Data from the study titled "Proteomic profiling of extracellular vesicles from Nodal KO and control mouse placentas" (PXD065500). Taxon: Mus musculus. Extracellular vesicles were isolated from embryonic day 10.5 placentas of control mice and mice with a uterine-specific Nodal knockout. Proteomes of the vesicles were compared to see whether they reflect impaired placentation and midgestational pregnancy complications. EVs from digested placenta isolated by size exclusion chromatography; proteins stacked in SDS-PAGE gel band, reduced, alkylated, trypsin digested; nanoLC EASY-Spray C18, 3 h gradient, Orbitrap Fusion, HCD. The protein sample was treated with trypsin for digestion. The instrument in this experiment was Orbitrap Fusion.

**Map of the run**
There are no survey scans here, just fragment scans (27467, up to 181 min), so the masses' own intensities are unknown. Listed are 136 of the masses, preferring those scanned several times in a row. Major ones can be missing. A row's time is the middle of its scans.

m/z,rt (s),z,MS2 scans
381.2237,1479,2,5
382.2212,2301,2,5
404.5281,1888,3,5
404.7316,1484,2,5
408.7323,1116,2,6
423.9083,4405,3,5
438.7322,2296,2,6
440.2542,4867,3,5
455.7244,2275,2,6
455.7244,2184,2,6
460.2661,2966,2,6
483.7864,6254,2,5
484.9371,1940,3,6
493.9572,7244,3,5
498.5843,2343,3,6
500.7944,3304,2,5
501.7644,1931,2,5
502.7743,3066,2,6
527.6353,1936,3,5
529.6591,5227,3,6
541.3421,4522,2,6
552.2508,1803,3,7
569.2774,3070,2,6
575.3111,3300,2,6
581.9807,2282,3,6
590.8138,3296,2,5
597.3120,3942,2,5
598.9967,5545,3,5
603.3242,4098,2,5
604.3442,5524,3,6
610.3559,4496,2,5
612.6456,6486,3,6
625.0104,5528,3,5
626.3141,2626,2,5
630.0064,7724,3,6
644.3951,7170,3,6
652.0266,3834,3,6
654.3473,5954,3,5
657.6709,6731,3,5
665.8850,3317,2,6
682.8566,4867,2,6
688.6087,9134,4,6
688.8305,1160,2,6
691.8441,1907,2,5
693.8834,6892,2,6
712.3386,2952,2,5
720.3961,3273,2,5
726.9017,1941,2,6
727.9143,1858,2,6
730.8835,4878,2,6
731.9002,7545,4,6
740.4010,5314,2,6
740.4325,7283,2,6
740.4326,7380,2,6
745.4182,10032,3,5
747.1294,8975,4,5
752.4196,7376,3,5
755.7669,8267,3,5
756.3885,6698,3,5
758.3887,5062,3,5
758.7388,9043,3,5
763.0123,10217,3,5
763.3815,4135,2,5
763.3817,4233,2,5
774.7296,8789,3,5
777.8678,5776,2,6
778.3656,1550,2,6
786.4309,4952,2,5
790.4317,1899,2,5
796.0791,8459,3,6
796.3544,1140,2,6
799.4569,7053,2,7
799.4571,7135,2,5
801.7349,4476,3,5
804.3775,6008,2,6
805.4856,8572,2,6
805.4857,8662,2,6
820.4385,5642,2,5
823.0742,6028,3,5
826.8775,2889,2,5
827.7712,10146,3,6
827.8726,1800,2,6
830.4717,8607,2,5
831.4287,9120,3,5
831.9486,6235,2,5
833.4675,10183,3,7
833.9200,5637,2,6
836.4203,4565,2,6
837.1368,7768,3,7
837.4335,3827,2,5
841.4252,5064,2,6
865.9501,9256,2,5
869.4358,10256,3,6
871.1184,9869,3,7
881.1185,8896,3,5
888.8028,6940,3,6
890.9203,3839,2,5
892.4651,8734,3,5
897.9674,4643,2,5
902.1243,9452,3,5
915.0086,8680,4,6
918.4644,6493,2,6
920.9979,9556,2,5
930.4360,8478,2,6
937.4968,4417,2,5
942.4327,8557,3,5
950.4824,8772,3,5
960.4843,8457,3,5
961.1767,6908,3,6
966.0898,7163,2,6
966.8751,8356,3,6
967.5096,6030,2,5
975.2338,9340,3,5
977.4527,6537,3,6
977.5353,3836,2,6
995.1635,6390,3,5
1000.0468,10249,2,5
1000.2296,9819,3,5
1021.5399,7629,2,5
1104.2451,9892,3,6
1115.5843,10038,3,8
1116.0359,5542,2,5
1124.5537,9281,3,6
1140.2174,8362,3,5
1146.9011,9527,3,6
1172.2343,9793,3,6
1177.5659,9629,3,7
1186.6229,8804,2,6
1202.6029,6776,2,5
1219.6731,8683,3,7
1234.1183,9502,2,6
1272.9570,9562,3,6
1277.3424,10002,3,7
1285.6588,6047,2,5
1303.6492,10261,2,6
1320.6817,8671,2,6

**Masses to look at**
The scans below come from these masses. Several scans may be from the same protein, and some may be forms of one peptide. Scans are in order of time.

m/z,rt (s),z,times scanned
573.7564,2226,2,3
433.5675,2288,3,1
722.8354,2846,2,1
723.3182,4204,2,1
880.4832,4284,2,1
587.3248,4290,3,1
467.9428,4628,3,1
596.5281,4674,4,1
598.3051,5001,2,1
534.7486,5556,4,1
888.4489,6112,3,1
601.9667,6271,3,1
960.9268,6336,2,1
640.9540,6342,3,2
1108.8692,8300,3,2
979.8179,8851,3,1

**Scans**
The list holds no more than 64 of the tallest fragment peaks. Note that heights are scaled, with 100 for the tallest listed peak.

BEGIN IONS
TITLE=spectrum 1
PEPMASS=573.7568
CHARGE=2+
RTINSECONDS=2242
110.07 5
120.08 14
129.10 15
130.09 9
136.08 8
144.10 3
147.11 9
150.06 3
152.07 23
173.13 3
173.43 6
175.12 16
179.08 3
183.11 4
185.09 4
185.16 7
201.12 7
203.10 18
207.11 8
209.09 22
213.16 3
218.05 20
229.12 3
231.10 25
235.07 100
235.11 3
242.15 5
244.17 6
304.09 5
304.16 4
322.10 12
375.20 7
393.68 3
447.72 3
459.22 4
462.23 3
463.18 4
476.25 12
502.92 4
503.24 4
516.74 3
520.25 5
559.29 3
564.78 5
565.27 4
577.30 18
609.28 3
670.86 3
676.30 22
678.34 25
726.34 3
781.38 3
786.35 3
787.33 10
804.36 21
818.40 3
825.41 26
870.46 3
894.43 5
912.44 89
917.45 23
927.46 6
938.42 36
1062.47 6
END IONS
Annotated peaks:
y1 +R	175.12
y2 +E	304.16
b2 +SF	235.11
a2	207.11
Imm-F	120.08
Potential peptides:
1. SFSFTADSER	very likely, 90%
From: Arf-GAP with Rho-GAP domain, ANK repeat and PH domain-containing protein 2 (Arap2, Q8BZ05)

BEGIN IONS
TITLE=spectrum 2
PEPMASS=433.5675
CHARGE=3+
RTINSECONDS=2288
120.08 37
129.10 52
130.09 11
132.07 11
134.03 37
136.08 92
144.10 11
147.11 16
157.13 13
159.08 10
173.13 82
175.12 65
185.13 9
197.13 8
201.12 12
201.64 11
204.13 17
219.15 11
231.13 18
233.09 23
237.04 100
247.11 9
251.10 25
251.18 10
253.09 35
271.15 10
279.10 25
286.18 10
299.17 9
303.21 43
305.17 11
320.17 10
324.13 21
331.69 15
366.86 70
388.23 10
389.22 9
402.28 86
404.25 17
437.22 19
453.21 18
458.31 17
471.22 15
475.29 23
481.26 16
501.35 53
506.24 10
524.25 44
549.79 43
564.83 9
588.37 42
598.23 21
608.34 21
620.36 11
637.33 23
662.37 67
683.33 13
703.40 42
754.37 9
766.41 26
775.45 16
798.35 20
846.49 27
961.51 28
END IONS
Annotated peaks:
y1 +R	175.12
y2 +K	303.21
y3 +V	402.28
y3++	201.64
y4 +V	501.35
y4++	251.18
y5 +C[+58.0055]	662.37
y5++	331.69
y6 +L	775.45
y6++	388.23
y7 +A	846.49
y8 +D	961.51
y8++	481.26
y9++ +H	549.79
y9+++	366.86
b2 +SL	201.12
b4 +HD	453.21
b5 +A	524.25
b6 +L	637.33
b7 +C[+58.0055]	798.35
b3-H2O	320.17
b5-H2O	506.24
a2	173.13
AL-CO internal	157.13
AL internal	185.13
HD internal	253.09
HDA internal	324.13
LHDA internal	437.22
Potential peptides:
1. SLHDALC[+58.0055]VVKR	very likely, 90%
From: T-complex protein 1 subunit alpha (Tcp1, P11983)

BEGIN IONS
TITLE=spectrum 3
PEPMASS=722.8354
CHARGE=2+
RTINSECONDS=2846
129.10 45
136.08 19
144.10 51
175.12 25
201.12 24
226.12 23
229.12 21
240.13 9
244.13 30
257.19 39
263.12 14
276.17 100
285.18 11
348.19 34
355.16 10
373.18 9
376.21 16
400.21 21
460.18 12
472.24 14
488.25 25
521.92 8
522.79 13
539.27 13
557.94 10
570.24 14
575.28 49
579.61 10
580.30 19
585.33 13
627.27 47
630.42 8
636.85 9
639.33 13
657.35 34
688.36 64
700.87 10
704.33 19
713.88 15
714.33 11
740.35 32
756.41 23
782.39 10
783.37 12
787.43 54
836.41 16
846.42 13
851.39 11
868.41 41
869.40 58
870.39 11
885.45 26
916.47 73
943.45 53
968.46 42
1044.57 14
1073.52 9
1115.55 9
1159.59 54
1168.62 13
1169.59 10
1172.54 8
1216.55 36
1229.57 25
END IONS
Annotated peaks:
y1 +R	175.12
y4 +PC[+58.0055]H	570.24
y5 +G	627.27
y6 +L	740.35
y7 +E	869.40
y8 +V	968.46
y9 +F	1115.55
y10 +G	1172.54
y11 +G	1229.57
y7-H2O	851.39
b5-NH3	460.18
p-NH3++	714.33
Potential peptides:
1. TNGGFVELGPC[+58.0055]HR	very likely, 90%
From: N-acetylgalactosaminyltransferase 7 (Galnt7, Q80VA0)

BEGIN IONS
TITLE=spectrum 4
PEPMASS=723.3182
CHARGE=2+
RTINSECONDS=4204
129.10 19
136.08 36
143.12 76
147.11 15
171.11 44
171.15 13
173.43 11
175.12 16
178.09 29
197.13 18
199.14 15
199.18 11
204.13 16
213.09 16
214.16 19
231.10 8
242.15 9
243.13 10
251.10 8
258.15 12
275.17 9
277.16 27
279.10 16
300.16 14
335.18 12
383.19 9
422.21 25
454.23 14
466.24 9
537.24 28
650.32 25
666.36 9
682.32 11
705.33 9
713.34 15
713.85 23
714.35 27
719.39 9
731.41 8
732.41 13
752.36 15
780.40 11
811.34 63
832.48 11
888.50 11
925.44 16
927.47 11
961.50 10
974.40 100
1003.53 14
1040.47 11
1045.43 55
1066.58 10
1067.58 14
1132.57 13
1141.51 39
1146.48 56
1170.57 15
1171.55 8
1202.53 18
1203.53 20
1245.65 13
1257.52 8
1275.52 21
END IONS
Annotated peaks:
y1 +K	147.11
y2 +G	204.13
y3 +M	335.18
y4 +S	422.21
y5 +D	537.24
y6 +I	650.32
y7 +C[+58.0055]	811.34
y8 +Y	974.40
y9 +A	1045.43
y10 +T	1146.48
y11 +E	1275.52
b2 +GL	171.11
b3 +E	300.16
y1-H2O	129.10
y11-H2O	1257.52
b4-H2O	383.19
b5-H2O	454.23
a2	143.12
ET-H2O internal	213.09
ET internal	231.10
LE internal	243.13
Imm-Y	136.08
Potential peptides:
1. GLETAYC[+58.0055]IDSMGK	very likely, 90%
From: N-acetylgalactosaminyltransferase 7 (Galnt7, Q80VA0)

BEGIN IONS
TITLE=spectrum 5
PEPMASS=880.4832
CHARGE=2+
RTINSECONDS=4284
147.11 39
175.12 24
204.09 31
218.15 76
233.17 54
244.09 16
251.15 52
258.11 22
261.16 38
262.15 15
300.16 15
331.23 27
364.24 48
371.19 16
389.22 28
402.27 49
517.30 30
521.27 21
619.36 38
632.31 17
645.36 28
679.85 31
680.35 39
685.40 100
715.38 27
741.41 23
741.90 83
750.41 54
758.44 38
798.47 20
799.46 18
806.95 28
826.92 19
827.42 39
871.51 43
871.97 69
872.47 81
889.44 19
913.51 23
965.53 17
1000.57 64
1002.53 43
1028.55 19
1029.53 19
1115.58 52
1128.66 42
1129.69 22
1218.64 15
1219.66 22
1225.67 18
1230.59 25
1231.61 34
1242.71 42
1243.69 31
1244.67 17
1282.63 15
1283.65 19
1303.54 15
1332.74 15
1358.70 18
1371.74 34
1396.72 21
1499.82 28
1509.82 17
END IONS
Annotated peaks:
y1 +K	147.11
y2 +A	218.15
y3 +L	331.23
y4 +A	402.27
y5 +D	517.30
y6 +Q	645.36
y7 +L	758.44
y8 +L	871.51
y9 +E	1000.57
y10 +K	1128.66
y11 +N	1242.71
y12 +E	1371.74
y13 +Q	1499.82
y13++	750.41
y14++ +L	806.95
b2 +FL	261.16
b3 +Q	389.22
b5 +EN	632.31
b7 +KE	889.44
b8 +L	1002.53
b10 +LQ	1243.69
b11 +D	1358.70
b11++	679.85
b12++ +A	715.38
y7-NH3	741.41
y13-NH3++	741.90
b10-H2O	1225.67
a2	233.17
p-NH3++	871.97
EN internal	244.09
QE internal	258.11
DAL internal	300.16
LQE internal	371.19
b11++ 13C	680.35
p-NH3++ 13C	872.47
Potential peptides:
1. FLQENKELLQDALAK	near certain, 99%
From: Aldehyde dehydrogenase family 3 member B2 (Aldh3b2, E9Q3E1)

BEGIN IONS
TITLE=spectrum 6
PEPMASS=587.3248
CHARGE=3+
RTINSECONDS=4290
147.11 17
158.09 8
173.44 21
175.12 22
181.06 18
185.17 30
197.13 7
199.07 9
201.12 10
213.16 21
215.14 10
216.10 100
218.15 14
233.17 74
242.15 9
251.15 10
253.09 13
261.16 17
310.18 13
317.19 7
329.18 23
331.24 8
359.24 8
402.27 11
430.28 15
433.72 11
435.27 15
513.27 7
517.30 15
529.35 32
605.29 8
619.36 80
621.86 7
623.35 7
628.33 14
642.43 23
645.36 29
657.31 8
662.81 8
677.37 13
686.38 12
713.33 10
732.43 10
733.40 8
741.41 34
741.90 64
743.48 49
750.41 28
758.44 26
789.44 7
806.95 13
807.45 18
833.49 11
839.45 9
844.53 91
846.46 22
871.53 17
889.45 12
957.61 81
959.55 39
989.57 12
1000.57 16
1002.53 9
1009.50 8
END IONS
Same neutral mass as scan 5, in a different charge state and at about the same time. Shared peaks include that scan's y4, y5, y6, y7, y8, y9, y13++ and y14++.
Annotated peaks:
y1 +K	147.11
y2 +A	218.15
y3 +L	331.24
y4 +A	402.27
y5 +D	517.30
y6 +Q	645.36
y7 +L	758.44
y8 +L	871.53
y9 +E	1000.57
y11++ +NK	621.86
y12++ +E	686.38
y13++ +Q	750.41
y14++ +L	806.95
b2 +FL	261.16
b7	889.45
b8 +L	1002.53
y2-NH3	201.12
y6-NH3	628.33
y12-H2O++	677.37
y13-NH3++	741.90
a2	233.17
y14++ 13C	807.45
Potential peptides:
1. FLQENKELLQDALAK	near certain, 99%
From: Aldehyde dehydrogenase family 3 member B2 (Aldh3b2, E9Q3E1)
Apparently also in the isolation window: IHLISM[+15.9949]QSTIPYALR/3 at m/z 586.99, with y1 175.12, b2 251.15, y3 359.24, y5 619.36, y7 833.49, b7 839.45

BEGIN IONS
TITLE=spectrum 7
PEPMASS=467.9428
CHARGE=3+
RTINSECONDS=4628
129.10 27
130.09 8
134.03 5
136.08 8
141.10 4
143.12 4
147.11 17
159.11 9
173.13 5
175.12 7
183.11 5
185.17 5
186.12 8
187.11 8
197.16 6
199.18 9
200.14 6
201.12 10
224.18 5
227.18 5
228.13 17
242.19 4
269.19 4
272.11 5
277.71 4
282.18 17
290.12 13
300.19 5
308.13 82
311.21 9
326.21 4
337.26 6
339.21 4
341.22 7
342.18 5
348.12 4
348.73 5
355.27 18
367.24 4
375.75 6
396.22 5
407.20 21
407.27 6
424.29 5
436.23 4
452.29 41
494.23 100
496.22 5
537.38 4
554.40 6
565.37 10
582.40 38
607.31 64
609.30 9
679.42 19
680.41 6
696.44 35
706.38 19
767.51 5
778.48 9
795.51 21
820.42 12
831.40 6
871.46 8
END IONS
Annotated peaks:
y1 +K	147.11
y2 +C[+58.0055]	308.13
y3 +V	407.20
y4 +S	494.23
y5 +L	607.31
y6 +V	706.38
y7 +N	820.42
b2 +KL	242.19
b3 +I	355.27
b5 +NI	582.40
b6 +N	696.44
b6++	348.73
b7 +V	795.51
y1-H2O	129.10
y1-NH3	130.09
y2-H2O	290.12
b2-H2O	224.18
b3-H2O	337.26
b4-NH3	452.29
b5-NH3	565.37
b6-NH3	679.42
b7-NH3	778.48
a5	554.40
a7	767.51
SV-CO internal	159.11
LS-CO internal	173.13
LS-H2O internal	183.11
SV internal	187.11
LI-CO internal	199.18
IN-CO internal	200.14
LS internal	201.12
LI internal	227.18
IN internal	228.13
VLS-H2O internal	282.18
VLS internal	300.19
LIN internal	341.22
NIN internal	342.18
SVC[+58.0055] internal	348.12
Potential peptides:
1. KLININVLSVC[+58.0055]K	very likely, 90%
From: Very-long-chain 3-oxoacyl-CoA reductase (Hsd17b12, O70503)

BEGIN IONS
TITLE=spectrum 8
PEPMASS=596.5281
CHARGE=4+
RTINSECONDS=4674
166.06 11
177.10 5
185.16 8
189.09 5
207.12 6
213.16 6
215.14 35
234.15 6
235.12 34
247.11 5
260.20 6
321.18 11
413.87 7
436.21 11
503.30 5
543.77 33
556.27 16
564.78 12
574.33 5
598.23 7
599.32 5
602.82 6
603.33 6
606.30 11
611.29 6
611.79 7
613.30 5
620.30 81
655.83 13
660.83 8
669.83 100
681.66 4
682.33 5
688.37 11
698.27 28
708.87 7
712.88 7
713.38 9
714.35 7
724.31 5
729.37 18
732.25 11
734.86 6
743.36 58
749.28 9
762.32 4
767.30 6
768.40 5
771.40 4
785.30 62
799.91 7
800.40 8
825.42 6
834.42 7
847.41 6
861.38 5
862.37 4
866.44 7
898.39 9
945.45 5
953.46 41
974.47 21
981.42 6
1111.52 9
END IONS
Annotated peaks:
y2 +SK	234.15
y3 +S	321.18
y4 +D	436.21
y6 +TC[+58.0055]	698.27
y7 +S	785.30
y8 +I	898.39
y16+++	613.30
b6	762.32
b7 +V	861.38
b8 +L	974.47
b9 +H	1111.52
b9++	556.27
b10++ +Q	620.30
b10+++	413.87
b11++ +V	669.83
b12++ +F	743.36
b13++ +I	799.91
b10-H2O++	611.29
b11-H2O++	660.83
b12-NH3++	734.86
b14-H2O++	834.42
a2	247.11
VL-CO internal	185.16
ST internal	189.09
VL internal	213.16
b10-H2O++ 13C	611.79
b13++ 13C	800.40
b7 13C	862.37
Potential peptides:
1. C[+58.0055]LDRSEVLHQVFISTC[+58.0055]DSSK	very likely, 90%
From: N-acetylgalactosaminyltransferase 7 (Galnt7, Q80VA0)

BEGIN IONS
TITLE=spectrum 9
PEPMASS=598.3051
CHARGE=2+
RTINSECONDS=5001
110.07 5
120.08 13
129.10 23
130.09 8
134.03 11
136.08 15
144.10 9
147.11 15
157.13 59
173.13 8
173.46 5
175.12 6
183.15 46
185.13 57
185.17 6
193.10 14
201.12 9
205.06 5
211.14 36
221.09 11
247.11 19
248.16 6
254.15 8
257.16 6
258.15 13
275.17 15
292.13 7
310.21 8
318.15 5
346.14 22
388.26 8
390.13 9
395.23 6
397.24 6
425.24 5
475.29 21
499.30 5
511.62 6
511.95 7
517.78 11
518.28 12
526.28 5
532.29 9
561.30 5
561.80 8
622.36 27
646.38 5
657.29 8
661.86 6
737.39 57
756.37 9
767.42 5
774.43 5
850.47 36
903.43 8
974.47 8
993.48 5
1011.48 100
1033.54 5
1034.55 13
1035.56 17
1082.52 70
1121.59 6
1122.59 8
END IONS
Annotated peaks:
y1 +K	147.11
y2 +Q	275.17
y3 +L	388.26
y4 +S	475.29
y5 +F	622.36
y6 +D	737.39
y7 +L	850.47
y8 +C[+58.0055]	1011.48
y9 +A	1082.52
b2 +IA	185.13
b3 +C[+58.0055]	346.14
y1-H2O	129.10
y1-NH3	130.09
y2-H2O	257.16
y2-NH3	258.15
y8-H2O	993.48
b8-H2O	903.43
a2	157.13
a3	318.15
SL-CO internal	173.13
SL internal	201.12
C[+58.0055]LD internal	390.13
Imm-F	120.08
Potential peptides:
1. IAC[+58.0055]LDFSLQK	very likely, 90%
From: T-complex protein 1 subunit alpha (Tcp1, P11983)

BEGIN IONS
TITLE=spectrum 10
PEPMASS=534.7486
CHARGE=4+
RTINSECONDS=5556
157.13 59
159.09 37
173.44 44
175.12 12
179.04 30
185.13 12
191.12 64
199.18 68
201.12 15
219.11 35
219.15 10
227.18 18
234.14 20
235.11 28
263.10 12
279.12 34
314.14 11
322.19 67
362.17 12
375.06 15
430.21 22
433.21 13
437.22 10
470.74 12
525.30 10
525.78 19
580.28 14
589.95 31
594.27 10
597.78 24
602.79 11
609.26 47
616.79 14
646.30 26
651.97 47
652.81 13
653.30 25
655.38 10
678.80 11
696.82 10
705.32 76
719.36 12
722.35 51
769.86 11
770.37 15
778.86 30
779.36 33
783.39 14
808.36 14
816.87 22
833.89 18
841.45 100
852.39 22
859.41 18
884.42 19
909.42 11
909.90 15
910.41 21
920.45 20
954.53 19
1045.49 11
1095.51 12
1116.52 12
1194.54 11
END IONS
Annotated peaks:
y2 +SK	234.14
y4 +YK	525.30
y6 +EE	783.39
y7 +H	920.45
y9 +C[+58.0055]L	1194.54
y9++	597.78
y11++ +SQ	705.32
y12++ +F	778.86
y13++ +F	852.39
y14++ +D	909.90
b2 +AF	219.11
b4 +VD	433.21
b5 +F	580.28
y10-H2O++	652.81
y10-NH3++	653.30
y12-H2O++	769.86
a2	191.12
FVD internal	362.17
y12++ 13C	779.36
y14++ 13C	910.41
Potential peptides:
1. AFVDFFSQC[+58.0055]LHEEYKSK	very likely, 90%
From: Very-long-chain 3-oxoacyl-CoA reductase (Hsd17b12, O70503)

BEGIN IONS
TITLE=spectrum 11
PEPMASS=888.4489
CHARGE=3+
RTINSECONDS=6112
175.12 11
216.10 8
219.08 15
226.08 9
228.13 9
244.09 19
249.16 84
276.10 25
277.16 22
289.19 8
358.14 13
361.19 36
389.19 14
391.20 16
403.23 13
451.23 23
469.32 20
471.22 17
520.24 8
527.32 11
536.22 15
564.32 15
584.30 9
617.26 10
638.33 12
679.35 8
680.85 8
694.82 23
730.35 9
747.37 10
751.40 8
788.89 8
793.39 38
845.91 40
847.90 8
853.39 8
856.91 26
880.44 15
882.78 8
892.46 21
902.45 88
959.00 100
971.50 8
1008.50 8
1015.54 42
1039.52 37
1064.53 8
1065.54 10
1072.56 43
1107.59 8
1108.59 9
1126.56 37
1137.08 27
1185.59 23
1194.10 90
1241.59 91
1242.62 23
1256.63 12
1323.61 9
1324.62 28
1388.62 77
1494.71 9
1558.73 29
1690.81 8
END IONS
Annotated peaks:
y3 +AAK	289.19
y4 +N	403.23
y12++	680.85
y14++ +TD	788.89
y15 +N	1690.81
y15++	845.91
y16++ +I	902.45
y17++ +I	959.00
y18++ +L	1015.54
y19++ +N	1072.56
y20++ +E	1137.08
y21++ +N	1194.10
b2 +YI	277.16
b3 +N	391.20
b4 +E	520.24
b6 +NL	747.37
y21-NH3++	1185.59
b5-NH3	617.26
b6-NH3	730.35
a2	249.16
p-NH3+++	882.78
NT internal	216.10
NE-H2O internal	226.08
IN internal	228.13
NE internal	244.09
NEN internal	358.14
INEN internal	471.22
Potential peptides:
1. YINENLIINTDELGRDC[+58.0055]LINAAK	very likely, 90%
From: T-complex protein 1 subunit alpha (Tcp1, P11983)

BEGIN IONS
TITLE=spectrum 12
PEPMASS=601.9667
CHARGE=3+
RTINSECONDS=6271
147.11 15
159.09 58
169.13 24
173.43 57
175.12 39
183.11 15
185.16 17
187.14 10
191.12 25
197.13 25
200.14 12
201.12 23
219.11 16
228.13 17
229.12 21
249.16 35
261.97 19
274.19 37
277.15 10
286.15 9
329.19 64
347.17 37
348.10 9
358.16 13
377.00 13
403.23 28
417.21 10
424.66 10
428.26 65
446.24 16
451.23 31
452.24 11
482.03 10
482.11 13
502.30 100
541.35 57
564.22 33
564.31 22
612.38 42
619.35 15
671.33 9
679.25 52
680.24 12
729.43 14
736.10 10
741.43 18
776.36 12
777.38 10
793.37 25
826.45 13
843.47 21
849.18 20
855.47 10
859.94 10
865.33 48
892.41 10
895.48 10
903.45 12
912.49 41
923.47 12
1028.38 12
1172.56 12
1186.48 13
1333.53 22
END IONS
Annotated peaks:
y1 +R	175.12
y3 +GP	329.19
y4 +V	428.26
y5 +L	541.35
y6 +A	612.38
y7 +E	741.43
y8 +N	855.47
y9 +G	912.49
y11 +C[+58.0055]V	1172.56
b2 +AF	219.11
b3 +Q	347.17
b4 +V	446.24
b7 +WC[+58.0055]V	892.41
y9-NH3	895.48
y12-NH3++	671.33
a2	191.12
Imm-W	159.09
Potential peptides:
1. AFQVWC[+58.0055]VGNEALVGPR	very likely, 90%
From: Very-long-chain 3-oxoacyl-CoA reductase (Hsd17b12, O70503)

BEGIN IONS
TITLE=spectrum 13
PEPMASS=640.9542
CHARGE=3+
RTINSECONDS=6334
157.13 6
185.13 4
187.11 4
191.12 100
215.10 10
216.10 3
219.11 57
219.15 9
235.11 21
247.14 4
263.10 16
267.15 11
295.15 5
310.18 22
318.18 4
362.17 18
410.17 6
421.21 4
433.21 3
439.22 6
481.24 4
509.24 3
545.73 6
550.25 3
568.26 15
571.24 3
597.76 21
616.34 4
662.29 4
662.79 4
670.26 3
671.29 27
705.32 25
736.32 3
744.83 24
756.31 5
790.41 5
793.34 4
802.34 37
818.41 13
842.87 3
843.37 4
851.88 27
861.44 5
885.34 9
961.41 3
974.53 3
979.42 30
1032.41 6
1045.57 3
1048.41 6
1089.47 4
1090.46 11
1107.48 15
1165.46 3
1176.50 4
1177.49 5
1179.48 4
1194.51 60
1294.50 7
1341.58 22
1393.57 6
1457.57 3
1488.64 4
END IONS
Against scan 10, the neutral mass is about 215.12 Da lighter. Shared peaks include scan 10's b2 and b4. Moved by the same mass, divided by the ion's charge: scan 10's y4 to 310.18 (y2 here), y6 to 568.26 (y4 here), y7 to 705.32 (y5 here), y9 to 979.42 (y7 here), y11++ to 597.76 (y9++ here).
Annotated peaks:
y2 +YK	310.18
y3 +E	439.22
y4 +E	568.26
y5 +H	705.32
y6 +L	818.41
y7 +C[+58.0055]	979.42
y8 +Q	1107.48
y9 +S	1194.51
y9++	597.76
y10 +F	1341.58
y10++	671.29
y11 +F	1488.64
y11++	744.83
y12++ +D	802.34
y13++ +V	851.88
b2 +AF	219.11
b3 +V	318.18
b4 +D	433.21
y3-H2O	421.21
y4-H2O	550.25
y7-H2O	961.41
y8-H2O	1089.47
y8-NH3	1090.46
y8-NH3++	545.73
y9-H2O	1176.50
y9-NH3	1177.49
y10-H2O++	662.29
y10-NH3++	662.79
y12-H2O++	793.34
y13-H2O++	842.87
a2	191.12
VD-CO internal	187.11
VD internal	215.10
SQ internal	216.10
FV-CO internal	219.15
FS internal	235.11
FV internal	247.14
DF internal	263.10
FF-CO internal	267.15
FF internal	295.15
FVD internal	362.17
DFF internal	410.17
FVDF internal	509.24
y13-H2O++ 13C	843.37
Potential peptides:
1. AFVDFFSQC[+58.0055]LHEEYK	very likely, 90%
From: Very-long-chain 3-oxoacyl-CoA reductase (Hsd17b12, O70503)

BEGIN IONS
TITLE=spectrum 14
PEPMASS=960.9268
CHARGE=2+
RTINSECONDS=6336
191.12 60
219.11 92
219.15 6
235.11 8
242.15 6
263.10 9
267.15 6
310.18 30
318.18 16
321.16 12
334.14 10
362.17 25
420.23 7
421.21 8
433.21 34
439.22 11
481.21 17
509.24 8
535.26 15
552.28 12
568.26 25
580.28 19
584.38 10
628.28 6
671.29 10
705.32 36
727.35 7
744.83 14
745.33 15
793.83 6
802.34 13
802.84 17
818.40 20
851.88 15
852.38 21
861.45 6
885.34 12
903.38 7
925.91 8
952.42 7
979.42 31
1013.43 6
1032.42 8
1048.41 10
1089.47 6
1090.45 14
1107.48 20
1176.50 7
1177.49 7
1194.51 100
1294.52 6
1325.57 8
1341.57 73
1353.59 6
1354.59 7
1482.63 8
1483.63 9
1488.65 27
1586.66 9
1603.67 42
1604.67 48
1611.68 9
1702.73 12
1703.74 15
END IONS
The same neutral mass as scan 13, in a different charge state and at about the same time. Shared peaks include scan 13's y8, y9, y10, y10++, y11, y11++, y12++ and y13++.
Annotated peaks:
y2 +YK	310.18
y3 +E	439.22
y4 +E	568.26
y5 +H	705.32
y6 +L	818.40
y7 +C[+58.0055]	979.42
y8 +Q	1107.48
y9 +S	1194.51
y10 +F	1341.57
y10++	671.29
y11 +F	1488.65
y11++	744.83
y12 +D	1603.67
y12++	802.34
y13 +V	1702.73
y13++	851.88
b2 +AF	219.11
b3 +V	318.18
b4 +D	433.21
b5 +F	580.28
b6 +F	727.35
b11	1353.59
b12 +E	1482.63
b13 +E	1611.68
y3-H2O	421.21
y7-H2O++	481.21
y8-H2O	1089.47
y8-NH3	1090.45
y9-H2O	1176.50
y9-NH3	1177.49
y12-NH3	1586.66
y12-NH3++	793.83
a2	191.12
a5	552.28
p-NH3++	952.42
FS internal	235.11
DF internal	263.10
FVD internal	362.17
FVDF internal	509.24
y11++ 13C	745.33
y12++ 13C	802.84
y13++ 13C	852.38
b11 13C	1354.59
b12 13C	1483.63
y12 13C	1604.67
y13 13C	1703.74
Potential peptides:
1. AFVDFFSQC[+58.0055]LHEEYK	very likely, 90%
From: Very-long-chain 3-oxoacyl-CoA reductase (Hsd17b12, O70503)

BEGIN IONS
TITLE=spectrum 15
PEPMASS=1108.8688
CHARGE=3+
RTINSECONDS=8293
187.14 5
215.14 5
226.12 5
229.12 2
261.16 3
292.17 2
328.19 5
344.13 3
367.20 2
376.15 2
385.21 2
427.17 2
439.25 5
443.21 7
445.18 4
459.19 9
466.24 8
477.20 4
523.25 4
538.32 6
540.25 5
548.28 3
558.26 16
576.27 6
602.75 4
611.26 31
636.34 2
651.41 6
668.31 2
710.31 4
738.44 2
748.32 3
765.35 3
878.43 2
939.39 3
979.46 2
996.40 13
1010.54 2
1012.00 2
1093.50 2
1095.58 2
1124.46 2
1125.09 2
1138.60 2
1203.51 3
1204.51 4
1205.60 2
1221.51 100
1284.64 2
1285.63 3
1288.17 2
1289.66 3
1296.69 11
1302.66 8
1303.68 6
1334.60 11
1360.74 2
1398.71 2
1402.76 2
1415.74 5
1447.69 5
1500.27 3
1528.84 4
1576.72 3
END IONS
Annotated peaks:
y4	466.24
y6 +ED	710.31
y9 +GGD	939.39
y10 +G	996.40
y11 +Q	1124.46
y12 +P	1221.51
y12++	611.26
y13 +I	1334.60
y14 +I	1447.69
y15 +E	1576.72
b2 +TI	215.14
b3 +C[+58.0055]	376.15
b4 +T	477.20
b5 +V	576.27
y12-H2O	1203.51
y12-NH3++	602.75
b4-H2O	459.19
b5-H2O	558.26
b10-H2O	1095.58
a2	187.14
a5	548.28
PQ internal	226.12
ID internal	229.12
IDV internal	328.19
PIID internal	439.25
PIIDV internal	538.32
PIIDVI internal	651.41
y12-H2O 13C	1204.51
Potential peptides:
1. TIC[+58.0055]TVPIIDVISGNTYEIIPQGGGDEDGYAR	very likely, 90%
From: N-acetylgalactosaminyltransferase 7 (Galnt7, Q80VA0)

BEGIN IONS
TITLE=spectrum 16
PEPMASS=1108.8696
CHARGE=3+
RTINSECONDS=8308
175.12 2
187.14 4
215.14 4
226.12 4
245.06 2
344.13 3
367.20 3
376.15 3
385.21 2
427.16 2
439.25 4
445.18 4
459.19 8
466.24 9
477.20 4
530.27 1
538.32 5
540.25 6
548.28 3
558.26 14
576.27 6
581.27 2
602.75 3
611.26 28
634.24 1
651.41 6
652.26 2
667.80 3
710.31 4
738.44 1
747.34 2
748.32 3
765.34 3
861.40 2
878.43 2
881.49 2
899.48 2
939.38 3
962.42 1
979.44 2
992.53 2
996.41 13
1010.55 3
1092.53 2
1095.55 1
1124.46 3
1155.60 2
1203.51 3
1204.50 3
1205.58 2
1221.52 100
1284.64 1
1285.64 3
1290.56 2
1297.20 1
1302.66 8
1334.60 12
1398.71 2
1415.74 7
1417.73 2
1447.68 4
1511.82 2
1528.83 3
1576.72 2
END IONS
The same precursor as scan 15 and at about the same time. Recurring here: scan 15's y9, y10, y11, y12, y12++, y13, y14 and y15.
Annotated peaks:
y1 +R	175.12
y4 +GYA	466.24
y5 +D	581.27
y6 +E	710.31
y9 +GGD	939.38
y10 +G	996.41
y11 +Q	1124.46
y12 +P	1221.52
y12++	611.26
y13 +I	1334.60
y13++	667.80
y14 +I	1447.68
y15 +E	1576.72
b2 +TI	215.14
b3 +C[+58.0055]	376.15
b4 +T	477.20
b5 +V	576.27
y12-H2O	1203.51
y12-NH3++	602.75
y16-H2O++	861.40
b4-H2O	459.19
b5-H2O	558.26
b8-H2O	881.49
a2	187.14
a5	548.28
PQ internal	226.12
PIID internal	439.25
PIIDV internal	538.32
PIIDVI internal	651.41
y12-H2O 13C	1204.50
Potential peptides:
1. TIC[+58.0055]TVPIIDVISGNTYEIIPQGGGDEDGYAR	very likely, 90%
From: N-acetylgalactosaminyltransferase 7 (Galnt7, Q80VA0)

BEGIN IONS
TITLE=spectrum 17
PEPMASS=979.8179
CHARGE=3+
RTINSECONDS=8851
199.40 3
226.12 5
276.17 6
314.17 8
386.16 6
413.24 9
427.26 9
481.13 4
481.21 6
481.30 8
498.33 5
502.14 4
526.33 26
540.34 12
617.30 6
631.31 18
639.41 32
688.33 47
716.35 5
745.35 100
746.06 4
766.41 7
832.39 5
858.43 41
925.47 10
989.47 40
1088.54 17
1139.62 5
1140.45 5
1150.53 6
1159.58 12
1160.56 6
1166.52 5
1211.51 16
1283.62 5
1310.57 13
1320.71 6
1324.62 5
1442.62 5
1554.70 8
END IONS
Annotated peaks:
y2 +TR	276.17
y5 +PEE	631.31
y6 +G	688.33
y7 +G	745.35
y8 +L	858.43
y9 +M	989.47
y10 +V	1088.54
y11 +A	1159.58
y14 +SC[+58.0055]F	1554.70
b4	413.24
b5 +L	526.33
b6 +L	639.41
a5	498.33
PQ internal	226.12
LAE internal	314.17
LAEL internal	427.26
PQYLD internal	617.30
Potential peptides:
1. VLAELLPQYLDQSC[+58.0055]FAVMLGGPEETR	very likely, 90%
From: Aldehyde dehydrogenase family 3 member B2 (Aldh3b2, E9Q3E1)

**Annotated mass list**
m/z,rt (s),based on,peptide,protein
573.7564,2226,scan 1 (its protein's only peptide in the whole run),SFSFTADSER,Arap2 (rests on one peptide)
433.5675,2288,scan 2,SLHDALC[+58.0055]VVKR,Tcp1
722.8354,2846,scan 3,TNGGFVELGPC[+58.0055]HR,Galnt7
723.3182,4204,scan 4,GLETAYC[+58.0055]IDSMGK,Galnt7
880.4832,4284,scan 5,FLQENKELLQDALAK,Aldh3b2
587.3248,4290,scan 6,FLQENKELLQDALAK,Aldh3b2
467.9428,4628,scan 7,KLININVLSVC[+58.0055]K,Hsd17b12
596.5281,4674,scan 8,C[+58.0055]LDRSEVLHQVFISTC[+58.0055]DSSK,Galnt7
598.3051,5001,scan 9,IAC[+58.0055]LDFSLQK,Tcp1
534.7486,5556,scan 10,AFVDFFSQC[+58.0055]LHEEYKSK,Hsd17b12
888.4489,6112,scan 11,YINENLIINTDELGRDC[+58.0055]LINAAK,Tcp1
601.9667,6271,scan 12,AFQVWC[+58.0055]VGNEALVGPR,Hsd17b12
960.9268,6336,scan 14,AFVDFFSQC[+58.0055]LHEEYK,Hsd17b12
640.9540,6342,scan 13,AFVDFFSQC[+58.0055]LHEEYK,Hsd17b12
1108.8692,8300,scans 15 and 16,TIC[+58.0055]TVPIIDVISGNTYEIIPQGGGDEDGYAR,Galnt7
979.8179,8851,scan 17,VLAELLPQYLDQSC[+58.0055]FAVMLGGPEETR,Aldh3b2

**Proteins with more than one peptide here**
- Scans 2, 9 and 11: 3 peptides of T-complex protein 1 subunit alpha (Tcp1, P11983). These scans cover residues 131-153, 234-243 and 391-401 of its 556 residues.
- Scans 3, 4, 8, 15 and 16: 4 peptides of N-acetylgalactosaminyltransferase 7 (Galnt7, Q80VA0). These scans cover residues 323-353, 539-564 and 625-644 of its 657 residues.
- Scans 5, 6 and 17: 2 peptides of Aldehyde dehydrogenase family 3 member B2 (Aldh3b2, E9Q3E1). These scans cover residues 49-63 and 162-187 of its 479 residues.
- Scans 7, 10, 12, 13 and 14: 4 peptides of Very-long-chain 3-oxoacyl-CoA reductase (Hsd17b12, O70503). These scans cover residues 33-48, 156-167 and 207-223 of its 312 residues.